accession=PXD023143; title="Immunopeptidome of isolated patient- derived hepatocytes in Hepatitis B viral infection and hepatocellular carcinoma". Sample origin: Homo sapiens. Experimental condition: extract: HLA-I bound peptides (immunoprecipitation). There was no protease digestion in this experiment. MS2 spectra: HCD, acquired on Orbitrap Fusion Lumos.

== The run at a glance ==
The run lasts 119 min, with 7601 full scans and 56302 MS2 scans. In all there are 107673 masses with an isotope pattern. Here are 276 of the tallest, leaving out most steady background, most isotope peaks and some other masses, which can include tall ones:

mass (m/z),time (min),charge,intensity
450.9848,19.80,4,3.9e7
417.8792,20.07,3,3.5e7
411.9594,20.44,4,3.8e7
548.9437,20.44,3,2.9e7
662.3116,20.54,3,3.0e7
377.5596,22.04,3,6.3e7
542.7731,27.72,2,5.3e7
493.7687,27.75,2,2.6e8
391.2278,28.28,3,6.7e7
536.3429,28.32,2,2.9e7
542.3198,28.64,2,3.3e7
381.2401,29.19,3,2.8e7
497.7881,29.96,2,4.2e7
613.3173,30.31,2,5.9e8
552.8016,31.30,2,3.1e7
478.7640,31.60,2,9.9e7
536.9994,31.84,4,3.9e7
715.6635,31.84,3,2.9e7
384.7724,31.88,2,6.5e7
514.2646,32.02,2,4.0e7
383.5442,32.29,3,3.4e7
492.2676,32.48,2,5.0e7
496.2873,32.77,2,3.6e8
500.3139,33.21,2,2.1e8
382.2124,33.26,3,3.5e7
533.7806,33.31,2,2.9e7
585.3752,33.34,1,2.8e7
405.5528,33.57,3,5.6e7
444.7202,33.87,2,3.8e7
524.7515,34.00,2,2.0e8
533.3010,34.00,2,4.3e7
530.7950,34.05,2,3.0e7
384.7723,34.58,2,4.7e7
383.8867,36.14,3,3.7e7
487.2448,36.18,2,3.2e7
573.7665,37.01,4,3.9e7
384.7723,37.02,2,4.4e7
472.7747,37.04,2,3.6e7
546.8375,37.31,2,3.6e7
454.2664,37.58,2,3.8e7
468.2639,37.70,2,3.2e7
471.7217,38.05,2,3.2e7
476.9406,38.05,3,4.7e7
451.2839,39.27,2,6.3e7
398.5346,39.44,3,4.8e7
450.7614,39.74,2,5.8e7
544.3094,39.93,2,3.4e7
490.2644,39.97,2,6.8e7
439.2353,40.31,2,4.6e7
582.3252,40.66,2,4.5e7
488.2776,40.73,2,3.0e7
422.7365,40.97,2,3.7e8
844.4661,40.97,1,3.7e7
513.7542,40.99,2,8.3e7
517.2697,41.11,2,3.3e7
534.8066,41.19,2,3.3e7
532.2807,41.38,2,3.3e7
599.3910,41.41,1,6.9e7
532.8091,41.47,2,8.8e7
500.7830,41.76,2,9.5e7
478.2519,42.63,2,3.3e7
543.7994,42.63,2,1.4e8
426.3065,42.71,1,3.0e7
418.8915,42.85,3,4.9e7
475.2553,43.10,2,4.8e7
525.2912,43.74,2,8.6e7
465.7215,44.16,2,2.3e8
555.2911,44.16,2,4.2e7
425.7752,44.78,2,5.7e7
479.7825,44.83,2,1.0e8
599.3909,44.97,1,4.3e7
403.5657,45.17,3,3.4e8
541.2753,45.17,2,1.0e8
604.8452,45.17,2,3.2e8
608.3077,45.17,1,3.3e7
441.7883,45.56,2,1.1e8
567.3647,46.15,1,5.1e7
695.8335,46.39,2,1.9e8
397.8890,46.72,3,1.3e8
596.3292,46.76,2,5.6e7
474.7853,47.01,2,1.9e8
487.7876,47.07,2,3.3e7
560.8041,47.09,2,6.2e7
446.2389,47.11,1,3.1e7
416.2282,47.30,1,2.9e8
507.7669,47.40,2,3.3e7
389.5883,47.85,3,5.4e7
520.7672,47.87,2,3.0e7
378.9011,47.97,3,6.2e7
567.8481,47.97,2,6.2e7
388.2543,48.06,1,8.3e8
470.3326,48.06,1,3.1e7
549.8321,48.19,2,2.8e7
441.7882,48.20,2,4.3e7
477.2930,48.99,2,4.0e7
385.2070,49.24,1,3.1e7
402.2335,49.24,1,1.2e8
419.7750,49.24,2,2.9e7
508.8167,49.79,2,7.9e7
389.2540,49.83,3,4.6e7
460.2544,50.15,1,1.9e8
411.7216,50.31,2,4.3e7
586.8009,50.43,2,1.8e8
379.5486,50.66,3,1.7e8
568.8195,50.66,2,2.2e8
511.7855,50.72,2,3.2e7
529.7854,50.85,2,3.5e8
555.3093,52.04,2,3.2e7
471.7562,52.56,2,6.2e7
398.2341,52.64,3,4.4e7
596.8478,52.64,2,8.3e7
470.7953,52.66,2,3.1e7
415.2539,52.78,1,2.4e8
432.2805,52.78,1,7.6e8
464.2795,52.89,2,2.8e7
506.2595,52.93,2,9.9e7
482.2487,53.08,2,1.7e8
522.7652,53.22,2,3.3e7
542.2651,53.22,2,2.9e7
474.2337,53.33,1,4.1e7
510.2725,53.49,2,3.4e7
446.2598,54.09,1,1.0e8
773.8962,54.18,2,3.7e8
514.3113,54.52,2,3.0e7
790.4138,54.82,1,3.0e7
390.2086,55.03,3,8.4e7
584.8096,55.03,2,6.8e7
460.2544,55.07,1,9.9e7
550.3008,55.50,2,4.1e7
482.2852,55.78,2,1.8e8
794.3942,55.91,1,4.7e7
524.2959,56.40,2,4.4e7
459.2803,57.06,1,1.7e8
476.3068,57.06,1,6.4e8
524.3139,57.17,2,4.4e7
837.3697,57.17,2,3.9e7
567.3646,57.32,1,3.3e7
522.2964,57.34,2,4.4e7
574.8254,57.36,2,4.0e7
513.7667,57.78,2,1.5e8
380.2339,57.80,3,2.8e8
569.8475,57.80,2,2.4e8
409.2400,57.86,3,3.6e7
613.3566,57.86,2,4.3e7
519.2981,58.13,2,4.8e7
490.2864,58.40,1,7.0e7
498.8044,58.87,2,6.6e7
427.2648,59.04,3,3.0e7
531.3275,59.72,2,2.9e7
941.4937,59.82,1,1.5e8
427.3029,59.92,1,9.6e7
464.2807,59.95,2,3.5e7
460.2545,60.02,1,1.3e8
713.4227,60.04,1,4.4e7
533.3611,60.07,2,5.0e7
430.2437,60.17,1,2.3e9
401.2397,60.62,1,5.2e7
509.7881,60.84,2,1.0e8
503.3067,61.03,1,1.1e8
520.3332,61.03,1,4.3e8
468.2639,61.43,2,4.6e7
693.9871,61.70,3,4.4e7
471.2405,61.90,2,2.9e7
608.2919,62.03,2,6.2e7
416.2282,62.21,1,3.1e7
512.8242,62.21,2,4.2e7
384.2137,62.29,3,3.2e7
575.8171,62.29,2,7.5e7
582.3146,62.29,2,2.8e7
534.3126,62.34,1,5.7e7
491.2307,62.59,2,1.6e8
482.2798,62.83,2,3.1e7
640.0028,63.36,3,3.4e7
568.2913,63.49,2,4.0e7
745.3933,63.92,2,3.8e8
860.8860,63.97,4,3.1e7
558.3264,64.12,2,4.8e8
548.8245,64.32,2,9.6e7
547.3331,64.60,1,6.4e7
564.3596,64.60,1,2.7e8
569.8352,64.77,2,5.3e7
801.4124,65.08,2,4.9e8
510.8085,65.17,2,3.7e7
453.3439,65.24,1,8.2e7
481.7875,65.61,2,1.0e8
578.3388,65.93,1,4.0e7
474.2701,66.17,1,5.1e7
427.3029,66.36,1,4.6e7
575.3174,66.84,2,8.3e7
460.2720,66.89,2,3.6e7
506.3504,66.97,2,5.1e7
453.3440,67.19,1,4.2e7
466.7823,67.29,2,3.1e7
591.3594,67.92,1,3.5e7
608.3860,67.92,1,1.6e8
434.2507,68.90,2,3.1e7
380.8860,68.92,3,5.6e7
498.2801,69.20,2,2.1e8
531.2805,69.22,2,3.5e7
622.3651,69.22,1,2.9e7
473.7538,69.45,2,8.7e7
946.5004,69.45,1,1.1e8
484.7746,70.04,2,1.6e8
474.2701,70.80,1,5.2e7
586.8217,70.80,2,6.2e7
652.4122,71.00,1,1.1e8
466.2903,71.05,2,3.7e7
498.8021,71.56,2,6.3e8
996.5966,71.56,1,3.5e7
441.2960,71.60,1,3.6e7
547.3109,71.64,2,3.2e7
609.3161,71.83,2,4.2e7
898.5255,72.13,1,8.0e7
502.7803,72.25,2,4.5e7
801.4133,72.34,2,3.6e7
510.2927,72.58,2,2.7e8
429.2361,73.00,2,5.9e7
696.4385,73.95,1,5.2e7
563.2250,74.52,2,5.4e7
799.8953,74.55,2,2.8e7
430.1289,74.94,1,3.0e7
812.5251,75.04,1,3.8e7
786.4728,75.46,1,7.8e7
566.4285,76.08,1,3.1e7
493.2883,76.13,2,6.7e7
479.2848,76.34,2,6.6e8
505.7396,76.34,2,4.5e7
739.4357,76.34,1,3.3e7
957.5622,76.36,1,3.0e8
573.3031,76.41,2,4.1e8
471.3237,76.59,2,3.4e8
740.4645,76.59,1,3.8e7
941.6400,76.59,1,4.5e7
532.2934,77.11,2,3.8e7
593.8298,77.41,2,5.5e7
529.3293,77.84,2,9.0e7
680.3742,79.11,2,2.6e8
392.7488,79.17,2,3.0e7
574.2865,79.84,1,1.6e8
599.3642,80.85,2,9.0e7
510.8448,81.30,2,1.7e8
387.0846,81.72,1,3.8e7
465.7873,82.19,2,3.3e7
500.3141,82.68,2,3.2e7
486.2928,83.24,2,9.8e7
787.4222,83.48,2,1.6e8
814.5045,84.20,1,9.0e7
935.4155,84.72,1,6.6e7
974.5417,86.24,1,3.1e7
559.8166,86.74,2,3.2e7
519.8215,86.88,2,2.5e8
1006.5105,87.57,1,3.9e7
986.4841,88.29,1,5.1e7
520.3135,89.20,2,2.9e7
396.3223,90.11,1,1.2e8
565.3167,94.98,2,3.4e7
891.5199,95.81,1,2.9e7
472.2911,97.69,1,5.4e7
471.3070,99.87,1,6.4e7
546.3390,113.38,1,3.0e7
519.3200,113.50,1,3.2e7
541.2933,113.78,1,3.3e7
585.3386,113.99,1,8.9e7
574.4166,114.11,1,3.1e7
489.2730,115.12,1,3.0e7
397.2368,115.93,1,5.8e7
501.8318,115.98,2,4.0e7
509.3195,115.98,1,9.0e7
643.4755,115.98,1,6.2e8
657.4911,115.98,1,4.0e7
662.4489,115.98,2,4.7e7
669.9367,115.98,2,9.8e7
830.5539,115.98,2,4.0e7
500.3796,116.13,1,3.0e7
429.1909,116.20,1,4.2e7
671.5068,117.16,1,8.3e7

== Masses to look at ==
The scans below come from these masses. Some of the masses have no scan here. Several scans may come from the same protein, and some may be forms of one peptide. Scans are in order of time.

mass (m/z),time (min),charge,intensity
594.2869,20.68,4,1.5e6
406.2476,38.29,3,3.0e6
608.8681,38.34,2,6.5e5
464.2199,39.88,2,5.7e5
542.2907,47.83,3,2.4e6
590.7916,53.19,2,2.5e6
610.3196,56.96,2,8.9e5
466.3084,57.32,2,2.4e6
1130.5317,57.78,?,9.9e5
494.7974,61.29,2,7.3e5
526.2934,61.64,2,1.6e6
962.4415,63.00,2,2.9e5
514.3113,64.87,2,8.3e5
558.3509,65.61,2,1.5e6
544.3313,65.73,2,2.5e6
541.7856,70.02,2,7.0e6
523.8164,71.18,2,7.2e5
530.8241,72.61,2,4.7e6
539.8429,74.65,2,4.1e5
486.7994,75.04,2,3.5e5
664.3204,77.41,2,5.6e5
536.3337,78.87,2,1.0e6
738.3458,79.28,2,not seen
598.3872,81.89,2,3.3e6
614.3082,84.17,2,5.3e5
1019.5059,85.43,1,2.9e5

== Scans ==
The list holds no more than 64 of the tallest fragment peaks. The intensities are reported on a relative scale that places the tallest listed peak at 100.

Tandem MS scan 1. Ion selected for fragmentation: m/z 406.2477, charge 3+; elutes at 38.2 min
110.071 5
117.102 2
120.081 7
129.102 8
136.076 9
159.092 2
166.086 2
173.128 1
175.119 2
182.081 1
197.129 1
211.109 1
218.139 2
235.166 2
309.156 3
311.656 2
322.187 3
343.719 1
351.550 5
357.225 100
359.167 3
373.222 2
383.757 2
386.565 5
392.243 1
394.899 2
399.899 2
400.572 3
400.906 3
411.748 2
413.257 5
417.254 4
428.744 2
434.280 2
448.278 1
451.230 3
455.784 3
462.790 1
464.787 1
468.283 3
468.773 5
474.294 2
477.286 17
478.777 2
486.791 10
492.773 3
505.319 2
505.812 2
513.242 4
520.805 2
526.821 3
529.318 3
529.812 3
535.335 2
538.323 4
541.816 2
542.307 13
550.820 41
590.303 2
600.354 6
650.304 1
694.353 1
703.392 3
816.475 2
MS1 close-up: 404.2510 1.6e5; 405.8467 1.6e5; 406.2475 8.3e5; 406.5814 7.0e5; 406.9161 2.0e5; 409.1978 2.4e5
Peak assignments: 120.081 F immonium, 166.086 y1+, 211.109 b2-NH3+, 322.187 y2+, 373.222 y8+++, 383.757 b6++, 400.572 prec-NH3+++, 400.906 prec-NH3+++ iso1, 417.254 y6++, 448.278 b7++, 451.230 y3+, 486.791 y7-NH3++, 550.820 y8-NH3++, 590.303 y4-NH3+, 703.392 y5-NH3+, 816.475 y6-NH3+
Suggested sequence: VQRILRERF
Confidence in the match: 99%
Source protein: Origin recognition complex subunit 4 (ORC4, O43929)

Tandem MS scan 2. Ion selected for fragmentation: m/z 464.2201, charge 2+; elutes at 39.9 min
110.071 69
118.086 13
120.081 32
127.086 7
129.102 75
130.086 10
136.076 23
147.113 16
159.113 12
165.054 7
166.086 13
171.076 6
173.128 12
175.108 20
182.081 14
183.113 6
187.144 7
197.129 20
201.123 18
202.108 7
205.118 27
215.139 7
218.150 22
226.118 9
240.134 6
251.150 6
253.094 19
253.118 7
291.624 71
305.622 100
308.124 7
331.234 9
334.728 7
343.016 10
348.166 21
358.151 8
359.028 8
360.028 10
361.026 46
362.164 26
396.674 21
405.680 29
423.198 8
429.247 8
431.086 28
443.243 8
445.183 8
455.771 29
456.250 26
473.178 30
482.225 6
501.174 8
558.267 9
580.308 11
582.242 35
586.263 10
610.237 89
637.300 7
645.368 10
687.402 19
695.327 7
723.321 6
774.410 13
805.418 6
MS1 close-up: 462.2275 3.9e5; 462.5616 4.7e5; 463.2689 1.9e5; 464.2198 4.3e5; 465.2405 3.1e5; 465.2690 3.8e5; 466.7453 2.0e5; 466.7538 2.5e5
Peak assignments: 110.071 H immonium, 118.086 y1+, 136.076 Y immonium, 205.118 y2+, 253.094 b2+, 305.622 b5++, 358.151 internal YGH, 362.164 b6++, 396.674 b7-H2O++, 405.680 b7++, 445.183 a4+, 473.178 b4+, 582.242 a5+, 610.237 b5+, 695.327 a6+, 723.321 b6+
Suggested sequence: HDYGHLSV
Confidence in the match: 99%
Source protein: Acyl-CoA 6-desaturase (FADS2, O95864)

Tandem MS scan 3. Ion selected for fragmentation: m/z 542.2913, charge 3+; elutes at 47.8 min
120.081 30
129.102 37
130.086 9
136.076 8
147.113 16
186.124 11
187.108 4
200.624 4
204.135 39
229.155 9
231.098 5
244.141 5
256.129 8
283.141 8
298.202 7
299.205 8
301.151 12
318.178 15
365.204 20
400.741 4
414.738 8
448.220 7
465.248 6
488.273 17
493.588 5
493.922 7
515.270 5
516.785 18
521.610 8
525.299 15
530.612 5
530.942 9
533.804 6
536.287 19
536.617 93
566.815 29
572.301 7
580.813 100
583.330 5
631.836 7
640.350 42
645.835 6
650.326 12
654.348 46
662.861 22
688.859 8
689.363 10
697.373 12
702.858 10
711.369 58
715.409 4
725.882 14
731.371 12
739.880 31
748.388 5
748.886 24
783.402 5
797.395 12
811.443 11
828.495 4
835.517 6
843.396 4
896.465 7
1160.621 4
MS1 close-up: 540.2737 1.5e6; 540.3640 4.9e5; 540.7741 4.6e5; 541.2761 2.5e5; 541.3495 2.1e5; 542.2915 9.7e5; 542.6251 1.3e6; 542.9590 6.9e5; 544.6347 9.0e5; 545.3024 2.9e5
Peak assignments: 120.081 F immonium, 129.102 y1-H2O+, 130.086 y1-NH3+, 147.113 y1+, 186.124 y2-H2O+, 187.108 y2-NH3+, 200.624 b3++, 204.135 y2+, 244.141 b2+, 301.151 y3-NH3+, 318.178 y3+, 365.204 b6++, 414.738 b7++, 448.220 y4-NH3+, 465.248 y4+, 488.273 b8++, 516.785 b9++, 536.287 prec-H2O+++, 536.617 prec-NH3+++, 572.301 b10-NH3++, 580.813 b10++, 583.330 b5-NH3+, 645.835 b11-NH3++, 650.326 y6+, 654.348 b11++, 702.858 b12-NH3++, 711.369 b12++, 725.882 y13-H2O++, 731.371 b13-NH3++, 739.880 b13++, 797.395 y7+, 811.443 b7-NH3+, 896.465 y8+, 1160.621 b10+
Suggested sequence: RSRSIEVFGQFNGK
Confidence in the match: 99%
Source protein: Complement component C9 (C9, P02748)

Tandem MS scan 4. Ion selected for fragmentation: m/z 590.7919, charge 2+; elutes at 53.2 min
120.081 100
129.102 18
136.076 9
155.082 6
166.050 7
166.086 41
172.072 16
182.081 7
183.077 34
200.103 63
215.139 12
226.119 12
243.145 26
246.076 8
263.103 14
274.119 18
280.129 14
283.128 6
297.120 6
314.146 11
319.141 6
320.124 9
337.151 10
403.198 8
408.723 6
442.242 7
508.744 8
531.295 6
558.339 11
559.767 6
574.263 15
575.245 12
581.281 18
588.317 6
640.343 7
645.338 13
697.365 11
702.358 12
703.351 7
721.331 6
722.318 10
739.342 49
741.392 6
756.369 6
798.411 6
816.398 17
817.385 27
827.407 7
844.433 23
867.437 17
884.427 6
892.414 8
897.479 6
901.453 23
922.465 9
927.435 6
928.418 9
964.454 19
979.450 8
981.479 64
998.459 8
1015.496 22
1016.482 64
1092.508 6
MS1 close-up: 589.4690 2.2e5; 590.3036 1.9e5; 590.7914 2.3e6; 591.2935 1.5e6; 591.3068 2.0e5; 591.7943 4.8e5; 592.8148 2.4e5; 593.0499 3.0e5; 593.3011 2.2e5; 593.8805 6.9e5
Peak assignments: 120.081 F immonium, 166.086 y1+, 172.072 internal GN, 183.077 b2-NH3+, 200.103 b2+, 243.145 internal NK, 263.103 y2-NH3+, 280.129 y2+, 297.120 b3-NH3+, 314.146 b3+, 319.141 y3-H2O+, 320.124 y3-NH3+, 337.151 y3+, 403.198 internal PTGF, 442.242 b4+, 574.263 internal PTGFGN, 640.343 b6+, 697.365 b7+, 721.331 y7-H2O+, 722.318 y7-NH3+, 739.342 y7+, 827.407 b8-NH3+, 844.433 b8+, 867.437 y8+, 884.427 b9-NH3+, 901.453 b9+, 964.454 y9-NH3+, 981.479 y9+, 1015.496 b10+, 1092.508 y10-NH3+
Suggested sequence: AQNKPTGFGNF
Confidence in the match: 99%
Source protein: Nuclear pore complex protein Nup98-Nup96 (NUP98, P52948)

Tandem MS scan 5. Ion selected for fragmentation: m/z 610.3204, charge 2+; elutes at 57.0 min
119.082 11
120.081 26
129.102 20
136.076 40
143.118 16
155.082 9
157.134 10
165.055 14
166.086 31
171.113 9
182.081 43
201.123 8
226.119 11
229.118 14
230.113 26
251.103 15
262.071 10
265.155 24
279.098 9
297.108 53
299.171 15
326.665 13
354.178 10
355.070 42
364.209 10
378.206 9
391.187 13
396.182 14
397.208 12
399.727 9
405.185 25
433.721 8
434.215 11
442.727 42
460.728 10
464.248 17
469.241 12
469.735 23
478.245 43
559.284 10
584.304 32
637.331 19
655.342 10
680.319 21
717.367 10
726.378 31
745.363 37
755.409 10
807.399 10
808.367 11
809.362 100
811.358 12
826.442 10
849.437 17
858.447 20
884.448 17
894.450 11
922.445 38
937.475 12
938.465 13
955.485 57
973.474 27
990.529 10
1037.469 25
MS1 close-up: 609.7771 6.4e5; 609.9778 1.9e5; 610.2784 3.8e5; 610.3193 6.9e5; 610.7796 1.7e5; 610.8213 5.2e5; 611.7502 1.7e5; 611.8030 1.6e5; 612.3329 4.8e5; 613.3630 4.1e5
Peak assignments: 120.081 F immonium, 166.086 y1+, 230.113 b2+, 265.155 y2+, 378.206 b7++, 397.208 internal PVEA, 433.721 b8-H2O++, 434.215 b8-NH3++, 442.727 b8++, 469.241 b9-H2O++, 469.735 b9-NH3++, 478.245 b9++, 559.284 b5+, 755.409 b7+, 884.448 b8+, 937.475 b9-H2O+, 938.465 b9-NH3+, 955.485 b9+, 990.529 y9+
Suggested sequence: TQKNSPVEAVF
Confidence in the match: 99%
Source protein: Nuclear pore complex protein Nup98-Nup96 (NUP98, P52948)
Apparently also in the isolation window: TQRM[Oxidation]FEIDY [z=2] - 182.081 y1+, 297.108 y2+, 680.319 b5+, 809.362 b6+, 922.445 b7+, 1037.469 b8+

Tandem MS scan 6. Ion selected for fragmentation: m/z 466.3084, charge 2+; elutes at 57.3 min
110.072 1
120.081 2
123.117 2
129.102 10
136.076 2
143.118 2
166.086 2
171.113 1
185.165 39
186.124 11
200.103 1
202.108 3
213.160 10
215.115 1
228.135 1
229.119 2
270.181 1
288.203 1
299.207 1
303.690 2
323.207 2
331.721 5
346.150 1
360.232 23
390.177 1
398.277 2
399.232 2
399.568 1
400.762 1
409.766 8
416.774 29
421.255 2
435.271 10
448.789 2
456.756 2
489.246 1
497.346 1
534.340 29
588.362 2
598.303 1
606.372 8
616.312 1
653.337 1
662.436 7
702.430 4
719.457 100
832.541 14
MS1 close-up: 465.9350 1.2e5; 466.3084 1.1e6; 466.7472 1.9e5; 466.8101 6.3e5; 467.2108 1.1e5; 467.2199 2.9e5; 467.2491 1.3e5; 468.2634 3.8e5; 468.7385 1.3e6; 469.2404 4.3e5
Peak assignments: 120.081 F immonium, 143.118 internal LG-CO, 171.113 internal LG, 185.165 a2+, 186.124 internal GK, 213.160 b2+, 270.181 b3+, 288.203 y2+, 299.207 internal LGK, 323.207 y5-NH3++, 331.721 y5++, 360.232 y6++, 398.277 b4+, 400.762 b7++, 416.774 y7++, 435.271 y3+, 497.346 b5+, 534.340 y4+, 662.436 y5+, 702.430 y6-NH3+, 719.457 y6+, 832.541 y7+
Suggested sequence: VLGKVFRL
Confidence in the match: 99%
Source protein: Hepatic sodium/bile acid cotransporter (SLC10A1, Q14973)

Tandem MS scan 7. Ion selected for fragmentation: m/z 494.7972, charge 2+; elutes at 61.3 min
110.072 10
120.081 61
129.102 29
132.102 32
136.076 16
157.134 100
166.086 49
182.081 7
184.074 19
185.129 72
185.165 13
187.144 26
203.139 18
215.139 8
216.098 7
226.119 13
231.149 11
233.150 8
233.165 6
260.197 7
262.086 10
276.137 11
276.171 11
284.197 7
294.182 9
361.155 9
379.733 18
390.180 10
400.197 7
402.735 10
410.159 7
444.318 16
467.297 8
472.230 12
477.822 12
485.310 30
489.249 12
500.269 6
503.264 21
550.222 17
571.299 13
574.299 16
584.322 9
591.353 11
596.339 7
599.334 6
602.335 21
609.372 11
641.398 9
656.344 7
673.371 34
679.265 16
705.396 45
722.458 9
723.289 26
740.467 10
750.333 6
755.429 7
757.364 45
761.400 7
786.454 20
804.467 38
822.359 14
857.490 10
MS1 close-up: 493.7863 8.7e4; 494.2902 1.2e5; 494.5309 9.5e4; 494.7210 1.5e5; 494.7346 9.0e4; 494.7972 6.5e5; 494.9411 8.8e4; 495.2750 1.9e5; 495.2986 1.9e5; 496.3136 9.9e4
Peak assignments: 132.102 y1+, 157.134 a2+, 185.129 b2+, 203.139 y2+, 284.197 b3+, 361.155 internal VNM[Oxidation], 390.180 internal NM[Oxidation]K, 402.735 y7++, 444.318 y4+, 489.249 internal VNM[Oxidation]K, 503.264 internal NM[Oxidation]KL, 591.353 y5+, 609.372 b6-CH4SO+, 641.398 y6-CH4SO+, 656.344 b6-NH3+, 673.371 b6+, 705.396 y6+, 722.458 b7-CH4SO+, 740.467 y7-CH4SO+, 786.454 b7+, 804.467 y7+, 857.490 b8+
Suggested sequence: ALVNM[Oxidation]KLAL
Confidence in the match: 99%
Source protein: Cytochrome P450 3A7 (CYP3A7, P24462)
Apparently also in the isolation window: RWEVADLQPQLK [z=3] - 260.197 y2+, 472.230 b3+, 485.310 y4+, 571.299 b4+, 757.364 b6+

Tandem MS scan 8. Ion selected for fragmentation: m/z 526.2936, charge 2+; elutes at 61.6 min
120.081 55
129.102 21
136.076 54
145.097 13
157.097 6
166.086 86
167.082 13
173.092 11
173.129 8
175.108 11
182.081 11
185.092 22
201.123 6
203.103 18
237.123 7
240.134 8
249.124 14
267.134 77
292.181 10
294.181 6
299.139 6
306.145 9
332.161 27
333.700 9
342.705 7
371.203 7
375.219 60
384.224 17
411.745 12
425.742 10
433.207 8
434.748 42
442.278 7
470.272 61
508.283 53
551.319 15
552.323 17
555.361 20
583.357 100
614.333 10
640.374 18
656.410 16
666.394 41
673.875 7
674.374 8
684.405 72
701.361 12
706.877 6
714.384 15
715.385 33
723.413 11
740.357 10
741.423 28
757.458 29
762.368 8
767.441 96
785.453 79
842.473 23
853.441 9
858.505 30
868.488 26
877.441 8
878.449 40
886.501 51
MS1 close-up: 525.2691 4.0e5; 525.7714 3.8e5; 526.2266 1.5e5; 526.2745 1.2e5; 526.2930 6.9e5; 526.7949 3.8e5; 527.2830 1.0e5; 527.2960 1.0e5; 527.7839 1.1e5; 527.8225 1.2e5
Peak assignments: 120.081 F immonium, 166.086 y1+, 175.108 internal TT-CO, 185.092 internal TT-H2O, 203.103 internal TT, 249.124 y2-H2O+, 267.134 y2+, 292.181 b5++, 333.700 b6-H2O++, 342.705 b6++, 371.203 b3+, 384.224 b7-H2O++, 434.748 b8-H2O++, 442.278 a4+, 470.272 b4+, 555.361 a5+, 583.357 b5+, 656.410 a6+, 666.394 b6-H2O+, 684.405 b6+, 757.458 a7+, 767.441 b7-H2O+, 785.453 b7+, 858.505 a8+, 868.488 b8-H2O+, 886.501 b8+
Suggested sequence: RDVVLTTTF
Confidence in the match: 99%
Source protein: Complement component C9 (C9, P02748)

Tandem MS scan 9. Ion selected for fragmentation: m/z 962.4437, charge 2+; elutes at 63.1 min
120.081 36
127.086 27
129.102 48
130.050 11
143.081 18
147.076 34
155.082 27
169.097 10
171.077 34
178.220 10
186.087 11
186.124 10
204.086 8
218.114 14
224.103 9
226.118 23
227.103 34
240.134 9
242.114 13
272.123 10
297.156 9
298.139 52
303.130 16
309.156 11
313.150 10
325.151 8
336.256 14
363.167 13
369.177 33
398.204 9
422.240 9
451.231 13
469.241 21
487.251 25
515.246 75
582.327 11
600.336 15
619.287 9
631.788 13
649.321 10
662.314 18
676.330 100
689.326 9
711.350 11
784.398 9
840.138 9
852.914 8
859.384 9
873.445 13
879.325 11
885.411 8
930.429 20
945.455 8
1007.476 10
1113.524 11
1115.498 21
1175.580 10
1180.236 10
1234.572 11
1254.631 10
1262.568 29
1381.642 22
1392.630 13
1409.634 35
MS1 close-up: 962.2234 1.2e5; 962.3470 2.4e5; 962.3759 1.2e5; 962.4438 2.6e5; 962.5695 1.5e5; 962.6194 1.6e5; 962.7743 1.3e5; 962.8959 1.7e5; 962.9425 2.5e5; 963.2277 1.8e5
Peak assignments: 120.081 F immonium, 130.050 y1-NH3+, 147.076 y1+, 218.114 y2+, 272.123 y3-NH3+, 298.139 internal PEA, 369.177 internal PEAA, 515.246 y5+, 631.788 b13++, 662.314 y6+, 859.384 b9+, 1115.498 b12+, 1234.572 a13+, 1262.568 b13+, 1381.642 a14+, 1409.634 b14+
Suggested sequence: KLSGGDDDAAGQFFPEAAQ
Confidence in the match: 90%
Source protein: Annexin A6 (ANXA6, P08133)

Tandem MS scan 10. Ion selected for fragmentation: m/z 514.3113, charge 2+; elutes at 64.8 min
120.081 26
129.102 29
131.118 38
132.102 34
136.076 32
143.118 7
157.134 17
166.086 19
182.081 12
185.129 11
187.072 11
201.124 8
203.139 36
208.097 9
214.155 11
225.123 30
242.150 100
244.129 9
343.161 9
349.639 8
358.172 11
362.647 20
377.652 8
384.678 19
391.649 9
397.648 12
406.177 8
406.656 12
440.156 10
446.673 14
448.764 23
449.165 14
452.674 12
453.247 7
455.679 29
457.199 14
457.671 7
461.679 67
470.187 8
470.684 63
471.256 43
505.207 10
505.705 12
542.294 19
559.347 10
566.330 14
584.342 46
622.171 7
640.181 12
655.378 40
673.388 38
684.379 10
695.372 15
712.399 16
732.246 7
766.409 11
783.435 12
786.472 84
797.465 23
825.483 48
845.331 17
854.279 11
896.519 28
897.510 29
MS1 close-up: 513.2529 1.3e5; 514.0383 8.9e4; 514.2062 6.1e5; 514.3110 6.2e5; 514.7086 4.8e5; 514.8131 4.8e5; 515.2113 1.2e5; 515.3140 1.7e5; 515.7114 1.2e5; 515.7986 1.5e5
Peak assignments: 132.102 y1+, 185.129 y2-H2O+, 203.139 y2+, 214.155 a2+, 225.123 b2-NH3+, 242.150 b2+, 343.161 internal IND, 358.172 internal NDK, 448.764 b8++, 471.256 internal INDK, 559.347 y5+, 655.378 y6-H2O+, 673.388 y6+, 695.372 b6-NH3+, 712.399 b6+, 786.472 y7+, 825.483 b7+, 896.519 b8+, 897.510 y8-NH3+
Suggested sequence: LQINDKIAL
Confidence in the match: 98%
Source protein: Origin recognition complex subunit 4 (ORC4, O43929)

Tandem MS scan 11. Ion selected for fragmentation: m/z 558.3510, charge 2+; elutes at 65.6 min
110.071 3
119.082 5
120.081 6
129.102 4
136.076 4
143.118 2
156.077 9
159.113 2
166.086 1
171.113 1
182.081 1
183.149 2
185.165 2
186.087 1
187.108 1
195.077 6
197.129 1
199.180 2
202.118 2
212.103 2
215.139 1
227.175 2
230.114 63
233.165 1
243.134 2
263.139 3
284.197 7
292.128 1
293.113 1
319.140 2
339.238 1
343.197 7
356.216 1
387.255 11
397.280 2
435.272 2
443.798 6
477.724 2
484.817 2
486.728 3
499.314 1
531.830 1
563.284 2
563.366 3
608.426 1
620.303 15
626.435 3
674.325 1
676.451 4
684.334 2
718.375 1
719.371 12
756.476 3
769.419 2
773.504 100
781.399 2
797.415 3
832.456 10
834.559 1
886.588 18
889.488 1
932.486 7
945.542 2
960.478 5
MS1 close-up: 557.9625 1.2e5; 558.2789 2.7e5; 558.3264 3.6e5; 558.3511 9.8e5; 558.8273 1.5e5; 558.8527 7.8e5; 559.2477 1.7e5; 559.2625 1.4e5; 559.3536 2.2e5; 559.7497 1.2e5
Peak assignments: 120.081 F immonium, 166.086 y1+, 202.118 a2+, 212.103 b2-H2O+, 230.114 b2+, 339.238 internal PLK, 343.197 b3+, 387.255 y6++, 435.272 y3+, 443.798 y7++, 499.314 y8-NH3++, 563.366 y4+, 608.426 internal PLKLR, 676.451 y5+, 756.476 y6-NH3+, 773.504 y6+, 886.588 y7+
Suggested sequence: TQIPLKLRF
Confidence in the match: 99%
Source protein: Cytochrome P450 3A7 (CYP3A7, P24462)

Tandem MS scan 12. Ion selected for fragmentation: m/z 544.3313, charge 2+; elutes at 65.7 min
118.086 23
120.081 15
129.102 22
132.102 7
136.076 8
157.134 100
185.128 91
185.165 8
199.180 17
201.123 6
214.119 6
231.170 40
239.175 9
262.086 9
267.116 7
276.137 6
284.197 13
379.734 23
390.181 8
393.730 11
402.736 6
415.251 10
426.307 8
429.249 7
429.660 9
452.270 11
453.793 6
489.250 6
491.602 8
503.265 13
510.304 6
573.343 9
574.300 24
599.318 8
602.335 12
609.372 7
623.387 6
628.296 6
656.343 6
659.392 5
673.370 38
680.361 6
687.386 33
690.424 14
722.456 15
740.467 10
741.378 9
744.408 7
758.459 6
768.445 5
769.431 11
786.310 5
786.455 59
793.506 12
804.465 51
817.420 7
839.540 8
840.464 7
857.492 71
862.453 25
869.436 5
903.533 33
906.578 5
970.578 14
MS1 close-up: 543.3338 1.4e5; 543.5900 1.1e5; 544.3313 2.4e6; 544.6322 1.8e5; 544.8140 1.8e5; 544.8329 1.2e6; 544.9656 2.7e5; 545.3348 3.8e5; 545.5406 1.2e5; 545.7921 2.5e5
Against scan 7, this peptide measures about 99.07 Da heavier. Recurring here: scan 7's b2+, b3+, b6+, b7+ and b8+. Shifted by that mass, divided by the ion's charge: scan 7's y1+ to 231.170 (y2+ here), y5+ to 690.424 (y6+ here), y6+ to 804.465 (y7+ here), y7+ to 903.533 (y8+ here), y7++ to 452.270 (y8++ here).
Peak assignments: 118.086 y1+, 157.134 a2+, 185.128 b2+, 214.119 internal VN, 231.170 y2+, 262.086 internal NM[Oxidation], 276.137 internal M[Oxidation]K, 284.197 b3+, 390.181 internal NM[Oxidation]K, 393.730 b7++, 402.736 y7++, 426.307 internal KLAL, 429.249 b8++, 452.270 y8++, 489.250 internal VNM[Oxidation]K, 503.265 internal NM[Oxidation]KL, 609.372 b6-CH4SO+, 656.343 b6-NH3+, 673.370 b6+, 690.424 y6+, 722.456 b7-CH4SO+, 740.467 y7-CH4SO+, 758.459 a7+, 768.445 b7-H2O+, 769.431 b7-NH3+, 786.455 b7+, 804.465 y7+, 839.540 y8-CH4SO+, 840.464 b8-NH3+, 857.492 b8+, 903.533 y8+, 906.578 b9-CH4SO+, 970.578 b9+
Suggested sequence: ALVNM[Oxidation]KLALV
Confidence in the match: 99%
Source protein: Cytochrome P450 3A7 (CYP3A7, P24462)

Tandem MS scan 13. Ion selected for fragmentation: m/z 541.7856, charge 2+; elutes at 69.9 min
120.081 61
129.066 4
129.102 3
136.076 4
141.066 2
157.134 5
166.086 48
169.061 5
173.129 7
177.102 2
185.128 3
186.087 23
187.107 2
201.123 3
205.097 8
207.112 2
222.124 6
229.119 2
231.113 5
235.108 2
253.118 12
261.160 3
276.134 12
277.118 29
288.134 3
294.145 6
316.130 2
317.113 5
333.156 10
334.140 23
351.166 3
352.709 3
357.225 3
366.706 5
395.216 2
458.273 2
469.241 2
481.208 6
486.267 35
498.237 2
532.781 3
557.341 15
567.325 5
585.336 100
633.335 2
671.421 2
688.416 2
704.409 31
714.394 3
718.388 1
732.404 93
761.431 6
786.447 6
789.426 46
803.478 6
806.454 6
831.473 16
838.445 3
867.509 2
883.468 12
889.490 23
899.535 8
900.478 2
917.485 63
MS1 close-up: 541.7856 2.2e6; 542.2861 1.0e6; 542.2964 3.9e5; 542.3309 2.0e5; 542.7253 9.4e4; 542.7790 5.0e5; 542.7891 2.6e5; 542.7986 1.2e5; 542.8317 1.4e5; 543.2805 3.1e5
Peak assignments: 120.081 F immonium, 166.086 y1+, 173.129 internal SI-CO, 177.102 internal FG-CO, 186.087 internal GQ, 201.123 internal SI, 205.097 internal FG, 229.119 internal EV, 276.134 y2-H2O+, 277.118 y2-NH3+, 294.145 y2+, 333.156 y3-H2O+, 334.140 y3-NH3+, 351.166 y3+, 357.225 b3+, 366.706 b6++, 395.216 b7++, 458.273 a4+, 469.241 b4-NH3+, 481.208 y4-NH3+, 486.267 b4+, 498.237 y4+, 532.781 prec-H2O++, 557.341 a5+, 567.325 b5-H2O+, 585.336 b5+, 704.409 a6+, 714.394 b6-H2O+, 732.404 b6+, 761.431 a7+, 789.426 b7+, 889.490 a8+, 917.485 b8+
Suggested sequence: RSIEVFGQF
Confidence in the match: 99%
Source protein: Complement component C9 (C9, P02748)

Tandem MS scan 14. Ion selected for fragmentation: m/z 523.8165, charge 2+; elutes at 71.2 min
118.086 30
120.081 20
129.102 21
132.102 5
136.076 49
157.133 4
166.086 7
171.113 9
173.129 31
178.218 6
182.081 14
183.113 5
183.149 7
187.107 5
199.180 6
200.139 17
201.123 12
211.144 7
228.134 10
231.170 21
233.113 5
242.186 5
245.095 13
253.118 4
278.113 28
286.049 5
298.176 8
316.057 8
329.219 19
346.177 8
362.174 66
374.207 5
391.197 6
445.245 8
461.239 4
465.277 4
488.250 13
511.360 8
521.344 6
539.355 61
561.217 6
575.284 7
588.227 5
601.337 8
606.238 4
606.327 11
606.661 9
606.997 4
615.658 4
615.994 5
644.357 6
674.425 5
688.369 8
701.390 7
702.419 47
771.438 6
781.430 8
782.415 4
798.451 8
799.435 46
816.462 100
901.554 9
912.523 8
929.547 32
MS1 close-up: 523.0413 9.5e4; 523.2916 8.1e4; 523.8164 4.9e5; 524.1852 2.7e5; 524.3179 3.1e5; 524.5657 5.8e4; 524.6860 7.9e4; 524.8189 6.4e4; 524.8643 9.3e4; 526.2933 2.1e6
Peak assignments: 118.086 y1+, 136.076 Y immonium, 173.129 internal LS-CO, 183.113 internal LS-H2O, 183.149 internal PI-CO, 200.139 internal NL-CO, 201.123 internal LS, 211.144 internal PI, 228.134 internal NL, 231.170 y2+, 242.186 b2+, 278.113 internal YN, 298.176 internal LSP, 329.219 b3+, 374.207 internal PIY, 391.197 internal IYN, 461.239 internal SPIY, 465.277 b8++, 488.250 internal PIYN, 511.360 a5+, 521.344 b5-H2O+, 539.355 b5+, 601.337 internal PIYNL, 674.425 a6+, 701.390 y6-NH3+, 702.419 b6+, 798.451 b7-H2O+, 799.435 b7-NH3+, 816.462 b7+, 901.554 a8+, 912.523 b8-NH3+, 929.547 b8+
Suggested sequence: KLSPIYNLV
Confidence in the match: 99%
Source protein: Complement component C9 (C9, P02748)

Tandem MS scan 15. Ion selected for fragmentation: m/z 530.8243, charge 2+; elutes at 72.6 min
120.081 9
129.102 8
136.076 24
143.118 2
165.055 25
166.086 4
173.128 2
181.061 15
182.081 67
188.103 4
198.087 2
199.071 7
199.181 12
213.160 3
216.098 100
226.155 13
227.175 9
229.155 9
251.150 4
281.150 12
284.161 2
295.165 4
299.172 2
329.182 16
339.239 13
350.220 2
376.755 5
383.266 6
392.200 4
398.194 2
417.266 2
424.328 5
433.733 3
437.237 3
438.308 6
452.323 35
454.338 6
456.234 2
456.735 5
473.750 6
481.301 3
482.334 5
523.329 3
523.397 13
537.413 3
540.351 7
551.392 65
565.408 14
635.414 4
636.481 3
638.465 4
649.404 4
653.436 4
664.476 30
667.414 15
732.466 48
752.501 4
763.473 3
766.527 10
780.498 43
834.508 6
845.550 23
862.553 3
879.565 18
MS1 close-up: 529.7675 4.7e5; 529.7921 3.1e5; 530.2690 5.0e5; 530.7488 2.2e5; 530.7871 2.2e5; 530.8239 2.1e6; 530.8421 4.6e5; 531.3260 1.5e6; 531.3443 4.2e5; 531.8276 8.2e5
Peak assignments: 136.076 Y immonium, 182.081 y1+, 188.103 a2+, 198.087 b2-H2O+, 199.071 b2-NH3+, 199.181 internal LL-CO, 213.160 internal LV, 216.098 b2+, 226.155 internal PK, 227.175 internal LL, 281.150 y2+, 329.182 b3+, 339.239 internal LPK, 452.323 internal LPKL, 454.338 internal KLLV, 551.392 internal PKLLV, 635.414 y5+, 649.404 b6-H2O+, 667.414 b6+, 732.466 y6+, 752.501 a7+, 763.473 b7-NH3+, 780.498 b7+, 845.550 y7+, 879.565 b8+
Suggested sequence: SQLPKLLVY
Confidence in the match: 99%
Source protein: Lysosomal acid phosphatase (ACP2, P11117)

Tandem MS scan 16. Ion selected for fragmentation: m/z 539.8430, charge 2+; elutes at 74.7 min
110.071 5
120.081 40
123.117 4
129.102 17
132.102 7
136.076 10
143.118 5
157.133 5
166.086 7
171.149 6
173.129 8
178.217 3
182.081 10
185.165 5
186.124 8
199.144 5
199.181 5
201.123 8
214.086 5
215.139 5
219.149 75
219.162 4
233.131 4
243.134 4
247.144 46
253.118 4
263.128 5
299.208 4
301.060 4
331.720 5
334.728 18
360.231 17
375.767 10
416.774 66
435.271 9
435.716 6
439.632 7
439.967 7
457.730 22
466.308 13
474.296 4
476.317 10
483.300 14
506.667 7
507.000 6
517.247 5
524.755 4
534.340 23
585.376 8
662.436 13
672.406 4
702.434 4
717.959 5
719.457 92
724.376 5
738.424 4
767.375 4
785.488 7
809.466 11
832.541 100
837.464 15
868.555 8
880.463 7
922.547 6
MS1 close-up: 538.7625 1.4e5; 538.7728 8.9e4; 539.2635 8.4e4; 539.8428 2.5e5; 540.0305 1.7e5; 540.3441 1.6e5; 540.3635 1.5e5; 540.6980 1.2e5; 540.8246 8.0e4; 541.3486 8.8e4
Compared with scan 6, this peptide measures about 147.07 Da heavier. Shared peaks include scan 6's y3+, y4+, y5+, y5++, y6+, y7+ and y7++. Shifted by that mass, divided by the ion's charge: that scan's b2+ to 360.231 (b3+ here), b7++ to 474.296 (b8++ here).
Peak assignments: 120.081 F immonium, 132.102 y1+, 186.124 internal GK, 219.149 a2+, 247.144 b2+, 299.208 internal LGK, 331.720 y5++, 360.231 b3+, 416.774 y7++, 435.271 y3+, 466.308 y8++, 474.296 b8++, 534.340 y4+, 662.436 y5+, 702.434 y6-NH3+, 719.457 y6+, 832.541 y7+
Suggested sequence: FVLGKVFRL
Confidence in the match: 99%
Source protein: Hepatic sodium/bile acid cotransporter (SLC10A1, Q14973)

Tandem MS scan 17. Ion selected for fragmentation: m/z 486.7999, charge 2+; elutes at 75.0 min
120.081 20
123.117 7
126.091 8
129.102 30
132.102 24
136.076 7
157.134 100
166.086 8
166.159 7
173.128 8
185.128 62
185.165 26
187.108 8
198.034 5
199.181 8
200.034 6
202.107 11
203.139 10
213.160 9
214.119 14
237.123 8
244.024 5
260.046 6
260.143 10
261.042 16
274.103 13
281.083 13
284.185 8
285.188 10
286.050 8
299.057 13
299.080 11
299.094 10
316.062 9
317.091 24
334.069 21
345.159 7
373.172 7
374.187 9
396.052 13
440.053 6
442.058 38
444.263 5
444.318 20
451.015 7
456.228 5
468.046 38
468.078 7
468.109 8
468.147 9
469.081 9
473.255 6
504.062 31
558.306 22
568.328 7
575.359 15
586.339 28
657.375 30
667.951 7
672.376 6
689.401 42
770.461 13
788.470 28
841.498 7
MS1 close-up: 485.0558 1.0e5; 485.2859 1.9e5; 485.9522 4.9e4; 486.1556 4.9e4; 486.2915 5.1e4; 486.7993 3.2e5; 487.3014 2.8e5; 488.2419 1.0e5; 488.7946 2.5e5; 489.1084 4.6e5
Compared with scan 7, this peptide measures about 15.99 Da lighter. Shared peaks include that scan's b2+, y1+, y2+ and y4+. Moved by the same mass: scan 7's b6+ to 657.375, b7+ to 770.461, b8+ to 841.498, y5+ to 575.359, y6+ to 689.401.
Peak assignments: 132.102 y1+, 157.134 a2+, 185.128 b2+, 203.139 y2+, 345.159 internal VNM, 374.187 internal NMK, 444.263 internal MKLA, 444.318 y4+, 473.255 internal VNMK, 575.359 y5+, 657.375 b6+, 672.376 y6-NH3+, 689.401 y6+, 770.461 b7+, 788.470 y7+, 841.498 b8+
Suggested sequence: ALVNMKLAL
Confidence in the match: 99%
Source protein: Cytochrome P450 3A7 (CYP3A7, P24462)

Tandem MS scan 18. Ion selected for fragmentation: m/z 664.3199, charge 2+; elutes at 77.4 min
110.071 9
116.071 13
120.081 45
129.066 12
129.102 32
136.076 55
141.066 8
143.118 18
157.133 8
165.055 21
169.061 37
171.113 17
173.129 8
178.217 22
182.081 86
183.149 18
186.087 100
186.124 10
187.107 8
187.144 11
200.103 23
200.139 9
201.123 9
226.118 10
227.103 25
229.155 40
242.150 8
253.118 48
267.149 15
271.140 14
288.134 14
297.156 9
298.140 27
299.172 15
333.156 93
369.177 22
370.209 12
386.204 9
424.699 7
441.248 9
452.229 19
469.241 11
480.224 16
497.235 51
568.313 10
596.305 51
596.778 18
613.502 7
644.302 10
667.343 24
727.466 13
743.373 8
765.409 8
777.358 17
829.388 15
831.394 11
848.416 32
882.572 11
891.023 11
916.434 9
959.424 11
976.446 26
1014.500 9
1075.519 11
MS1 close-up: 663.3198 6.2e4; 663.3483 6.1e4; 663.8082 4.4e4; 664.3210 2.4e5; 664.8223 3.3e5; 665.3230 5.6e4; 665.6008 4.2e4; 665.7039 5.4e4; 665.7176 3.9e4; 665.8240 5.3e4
Peak assignments: 120.081 F immonium, 136.076 Y immonium, 143.118 internal VA-CO, 169.061 b2-NH3+, 171.113 internal VA, 182.081 y1+, 186.087 b2+, 200.103 internal AQ, 227.103 internal PE, 253.118 y2+, 271.140 internal AAQ, 298.140 internal PEA, 299.172 internal AQV, 333.156 b3+, 369.177 internal PEAA, 370.209 internal AAQV, 452.229 a4+, 480.224 b4+, 497.235 internal PEAAQ, 596.305 internal PEAAQV, 777.358 b7+, 831.394 y8-NH3+, 848.416 y8+, 959.424 b9-NH3+, 976.446 b9+, 1075.519 b10+
Suggested sequence: GQFFPEAAQVAY
Confidence in the match: 99%
Source protein: Annexin A6 (ANXA6, P08133)

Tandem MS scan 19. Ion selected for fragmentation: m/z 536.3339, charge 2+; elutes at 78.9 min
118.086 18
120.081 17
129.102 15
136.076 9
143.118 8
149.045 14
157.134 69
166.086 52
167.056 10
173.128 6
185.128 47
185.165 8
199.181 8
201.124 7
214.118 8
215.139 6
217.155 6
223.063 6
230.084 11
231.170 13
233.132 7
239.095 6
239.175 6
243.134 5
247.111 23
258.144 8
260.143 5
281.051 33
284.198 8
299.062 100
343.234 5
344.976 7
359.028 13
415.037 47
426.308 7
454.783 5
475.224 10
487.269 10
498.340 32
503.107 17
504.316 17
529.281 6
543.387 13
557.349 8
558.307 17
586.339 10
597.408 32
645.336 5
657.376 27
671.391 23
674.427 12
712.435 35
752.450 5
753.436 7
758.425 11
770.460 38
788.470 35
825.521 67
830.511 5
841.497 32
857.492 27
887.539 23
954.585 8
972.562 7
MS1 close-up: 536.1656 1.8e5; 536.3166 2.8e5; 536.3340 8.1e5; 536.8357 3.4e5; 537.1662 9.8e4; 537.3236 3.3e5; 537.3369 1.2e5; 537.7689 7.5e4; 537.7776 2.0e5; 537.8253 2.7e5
Compared with scan 12, this peptide measures about 15.99 Da lighter. The peaks in common include scan 12's b2+, b3+, y1+ and y2+. Shifted by that mass: that scan's b6+ to 657.376, b7+ to 770.460, b8+ to 841.497, b9+ to 954.585, y6+ to 674.427.
Peak assignments: 118.086 y1+, 157.134 a2+, 185.128 b2+, 231.170 y2+, 284.198 b3+, 426.308 internal KLAL, 487.269 internal NMKL, 529.281 b5+, 543.387 y5+, 657.376 b6+, 674.427 y6+, 752.450 b7-H2O+, 753.436 b7-NH3+, 770.460 b7+, 788.470 y7+, 841.497 b8+, 887.539 y8+, 954.585 b9+
Suggested sequence: ALVNMKLALV
Confidence in the match: 99%
Source protein: Cytochrome P450 3A7 (CYP3A7, P24462)
Apparently also in the isolation window: VM[Oxidation]LDVPIRL [z=2] - 247.111 b2+, 475.224 b4+, 498.340 y4+, 597.408 y5+, 712.435 y6+, 825.521 y7+, 972.562 y8+

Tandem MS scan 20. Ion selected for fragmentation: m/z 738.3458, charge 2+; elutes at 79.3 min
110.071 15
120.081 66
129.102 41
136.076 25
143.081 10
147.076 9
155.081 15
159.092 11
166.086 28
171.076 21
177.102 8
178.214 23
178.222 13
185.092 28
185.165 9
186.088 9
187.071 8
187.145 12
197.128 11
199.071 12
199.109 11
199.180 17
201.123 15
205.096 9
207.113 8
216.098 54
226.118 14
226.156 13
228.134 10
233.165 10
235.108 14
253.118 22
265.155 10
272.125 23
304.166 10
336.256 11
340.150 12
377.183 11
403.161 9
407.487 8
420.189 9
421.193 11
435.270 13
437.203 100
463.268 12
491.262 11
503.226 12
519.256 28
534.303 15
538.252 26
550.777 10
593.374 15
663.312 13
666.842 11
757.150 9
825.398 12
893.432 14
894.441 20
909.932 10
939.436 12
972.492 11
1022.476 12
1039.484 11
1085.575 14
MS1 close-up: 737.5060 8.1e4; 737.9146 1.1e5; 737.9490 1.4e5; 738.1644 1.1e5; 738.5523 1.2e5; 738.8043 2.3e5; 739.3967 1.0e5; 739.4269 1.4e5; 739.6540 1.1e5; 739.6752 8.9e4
Peak assignments: 120.081 F immonium, 166.086 y1+, 199.071 b2-NH3+, 216.098 b2+, 235.108 y2-H2O+, 253.118 y2+, 272.125 internal PSS, 304.166 internal FGV, 340.150 y3+, 377.183 internal FQT, 403.161 b4-NH3+, 420.189 b4+, 437.203 y4+, 491.262 a5+, 519.256 b5+, 538.252 y5+, 663.312 b7+, 1039.484 b10+
Suggested sequence: SQFGVGSFQTPSSF
Confidence in the match: 99%
Source protein: Aryl hydrocarbon receptor nuclear translocator (ARNT, P27540)

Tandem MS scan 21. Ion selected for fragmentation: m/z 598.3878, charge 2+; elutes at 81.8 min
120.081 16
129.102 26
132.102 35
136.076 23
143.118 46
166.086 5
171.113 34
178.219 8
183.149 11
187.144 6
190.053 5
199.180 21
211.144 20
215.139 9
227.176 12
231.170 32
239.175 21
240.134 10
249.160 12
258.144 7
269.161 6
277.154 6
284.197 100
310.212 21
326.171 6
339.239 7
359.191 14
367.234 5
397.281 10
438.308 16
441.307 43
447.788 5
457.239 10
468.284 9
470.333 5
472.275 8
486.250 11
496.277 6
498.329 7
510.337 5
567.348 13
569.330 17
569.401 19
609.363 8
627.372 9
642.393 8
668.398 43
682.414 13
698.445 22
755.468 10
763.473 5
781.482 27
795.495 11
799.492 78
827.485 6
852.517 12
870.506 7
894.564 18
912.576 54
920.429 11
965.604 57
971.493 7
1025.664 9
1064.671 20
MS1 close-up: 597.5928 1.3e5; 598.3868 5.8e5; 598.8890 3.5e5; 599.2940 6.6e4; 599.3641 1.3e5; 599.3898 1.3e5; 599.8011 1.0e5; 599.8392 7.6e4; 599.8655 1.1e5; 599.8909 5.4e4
Peak assignments: 132.102 y1+, 143.118 a2+, 171.113 b2+, 183.149 internal PI-CO, 187.144 internal LT-CO, 199.180 internal LL-CO, 211.144 internal PI, 215.139 internal LT, 227.176 internal LL, 231.170 y2+, 240.134 internal EK-H2O, 258.144 internal EK, 284.197 b3+, 310.212 internal PIV, 339.239 internal KPI, 359.191 internal TEK, 397.281 b4+, 438.308 internal KPIV, 441.307 y4+, 447.788 y8-H2O++, 468.284 internal EKPI, 470.333 a5+, 472.275 internal LTEK, 498.329 b5+, 569.401 y5+, 609.363 b6-H2O+, 627.372 b6+, 698.445 y6+, 755.468 b7+, 781.482 y7-H2O+, 799.492 y7+, 852.517 b8+, 894.564 y8-H2O+, 912.576 y8+, 965.604 b9+, 1025.664 y9+, 1064.671 b10+
Suggested sequence: GLLLTEKPIVL
Confidence in the match: 99%
Source protein: Cytochrome P450 3A7 (CYP3A7, P24462)

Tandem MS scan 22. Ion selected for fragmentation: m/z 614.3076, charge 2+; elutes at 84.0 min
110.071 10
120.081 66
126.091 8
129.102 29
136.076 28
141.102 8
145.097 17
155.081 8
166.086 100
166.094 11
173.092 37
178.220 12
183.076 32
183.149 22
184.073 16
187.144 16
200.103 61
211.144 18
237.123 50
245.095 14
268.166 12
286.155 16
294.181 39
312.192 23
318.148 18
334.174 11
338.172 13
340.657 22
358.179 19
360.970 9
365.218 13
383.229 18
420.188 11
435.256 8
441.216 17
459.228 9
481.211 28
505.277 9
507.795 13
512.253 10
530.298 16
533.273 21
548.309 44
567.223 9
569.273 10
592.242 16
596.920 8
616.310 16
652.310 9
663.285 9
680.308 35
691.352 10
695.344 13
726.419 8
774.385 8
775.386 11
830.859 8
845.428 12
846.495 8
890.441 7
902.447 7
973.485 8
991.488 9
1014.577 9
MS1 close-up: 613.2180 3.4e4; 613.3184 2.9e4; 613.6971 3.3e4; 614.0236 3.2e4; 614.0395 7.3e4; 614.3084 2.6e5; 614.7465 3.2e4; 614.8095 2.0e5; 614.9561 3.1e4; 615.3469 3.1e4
Peak assignments: 120.081 F immonium, 136.076 Y immonium, 145.097 internal TA-CO, 155.081 internal TA-H2O, 166.086 y1+, 173.092 internal TA, 183.076 b2-NH3+, 183.149 internal PL-CO, 200.103 b2+, 211.144 internal PL, 237.123 y2+, 245.095 internal M[Oxidation]P, 294.181 internal PLT-H2O, 312.192 internal PLT, 318.148 internal GIM[Oxidation], 334.174 internal YGI, 338.172 y3+, 358.179 internal IM[Oxidation]P, 383.229 internal PLTA, 420.188 b4+, 459.228 internal M[Oxidation]PLT, 481.211 internal YGIM[Oxidation], 505.277 a5+, 530.298 y5-H2O+, 533.273 b5+, 548.309 y5+, 616.310 b6-CH4SO+, 652.310 a6+, 663.285 b6-NH3+, 680.308 b6+, 695.344 y6+, 890.441 b8+, 973.485 b9-H2O+, 991.488 b9+
Suggested sequence: AQYGIM[Oxidation]PLTAF
Confidence in the match: 99%
Source protein: Hepatic sodium/bile acid cotransporter (SLC10A1, Q14973)

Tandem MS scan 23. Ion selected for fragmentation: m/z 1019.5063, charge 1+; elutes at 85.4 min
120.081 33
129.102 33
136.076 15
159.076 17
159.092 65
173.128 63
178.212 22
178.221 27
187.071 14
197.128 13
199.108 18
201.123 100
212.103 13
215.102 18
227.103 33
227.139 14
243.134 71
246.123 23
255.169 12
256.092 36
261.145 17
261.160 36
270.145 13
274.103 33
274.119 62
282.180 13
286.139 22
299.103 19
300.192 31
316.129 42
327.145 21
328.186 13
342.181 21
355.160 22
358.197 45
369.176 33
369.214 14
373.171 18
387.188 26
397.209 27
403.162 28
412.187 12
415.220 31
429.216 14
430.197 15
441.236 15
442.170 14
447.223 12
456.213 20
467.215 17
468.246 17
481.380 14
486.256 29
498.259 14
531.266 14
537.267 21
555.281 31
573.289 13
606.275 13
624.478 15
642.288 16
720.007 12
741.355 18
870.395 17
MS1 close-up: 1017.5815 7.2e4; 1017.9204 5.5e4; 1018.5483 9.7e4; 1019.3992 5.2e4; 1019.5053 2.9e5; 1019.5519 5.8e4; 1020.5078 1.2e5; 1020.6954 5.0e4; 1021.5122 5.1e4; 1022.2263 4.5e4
Peak assignments: 159.092 W immonium, 173.128 a2+, 201.123 b2+, 243.134 y2-H2O+, 256.092 internal DAS-H2O, 261.145 y2+, 274.103 internal DAS, 286.139 internal VDA, 300.192 b3+, 328.186 internal LVD, 373.171 internal VDAS, 397.209 b4-H2O+, 403.162 internal SWE, 415.220 b4+, 429.216 y3-H2O+, 447.223 y3+, 468.246 b5-H2O+, 486.256 b5+, 555.281 b6-H2O+, 573.289 b6+, 741.355 b7-H2O+, 870.395 b8-H2O+
Suggested sequence: SLVDASWEL
Confidence in the match: 99%
Source protein: DNA-dependent metalloprotease SPRTN (SPRTN, Q9H040)

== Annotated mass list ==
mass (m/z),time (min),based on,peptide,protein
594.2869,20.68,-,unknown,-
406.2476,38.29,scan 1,VQRILRERF,ORC4
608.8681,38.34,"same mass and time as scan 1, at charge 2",VQRILRERF,ORC4
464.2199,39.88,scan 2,HDYGHLSV,FADS2
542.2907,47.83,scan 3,RSRSIEVFGQFNGK,C9
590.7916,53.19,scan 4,AQNKPTGFGNF,NUP98
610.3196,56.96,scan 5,TQKNSPVEAVF,NUP98
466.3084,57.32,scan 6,VLGKVFRL,SLC10A1
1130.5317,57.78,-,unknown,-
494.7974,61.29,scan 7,ALVNM[Oxidation]KLAL,CYP3A7
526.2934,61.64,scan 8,RDVVLTTTF,C9
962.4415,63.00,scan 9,KLSGGDDDAAGQFFPEAAQ,ANXA6
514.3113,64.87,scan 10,LQINDKIAL,ORC4
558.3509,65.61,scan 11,TQIPLKLRF,CYP3A7
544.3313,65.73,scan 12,ALVNM[Oxidation]KLALV,CYP3A7
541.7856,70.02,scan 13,RSIEVFGQF,C9
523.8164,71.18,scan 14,KLSPIYNLV,C9
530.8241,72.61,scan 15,SQLPKLLVY,ACP2
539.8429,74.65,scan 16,FVLGKVFRL,SLC10A1
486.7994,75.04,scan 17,ALVNMKLAL,CYP3A7
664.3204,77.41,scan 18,GQFFPEAAQVAY,ANXA6
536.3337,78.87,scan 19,ALVNMKLALV,CYP3A7
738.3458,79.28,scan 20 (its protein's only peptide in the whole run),SQFGVGSFQTPSSF,ARNT (rests on one peptide)
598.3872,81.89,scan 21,GLLLTEKPIVL,CYP3A7
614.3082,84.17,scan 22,AQYGIM[Oxidation]PLTAF,SLC10A1
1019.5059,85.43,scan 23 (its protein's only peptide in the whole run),SLVDASWEL,SPRTN (rests on one peptide)

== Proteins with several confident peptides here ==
- Scans 1 and 10: 2 peptides of Origin recognition complex subunit 4 (ORC4, O43929). These scans cover residues 20-28 and 103-111 of its 436 residues.
- Scans 3, 8, 13 and 14: 4 peptides of Complement component C9 (C9, P02748). These scans cover residues 63-76, 311-319 and 472-480 of its 559 residues.
- Scans 4 and 5: 2 peptides of Nuclear pore complex protein Nup98-Nup96 (NUP98, P52948). These scans cover residues 110-120 and 1325-1335 of its 1817 residues.
- Scans 6, 16 and 22: 3 peptides of Hepatic sodium/bile acid cotransporter (SLC10A1, Q14973). These scans cover residues 67-85 of its 349 residues.
- Scans 7, 11, 12, 17, 19 and 21: 4 peptides of Cytochrome P450 3A7 (CYP3A7, P24462). These scans cover residues 448-457, 471-479 and 481-491 of its 503 residues.
- Scans 9 and 18: 2 peptides of Annexin A6 (ANXA6, P08133). These scans cover residues 319-340 of its 673 residues.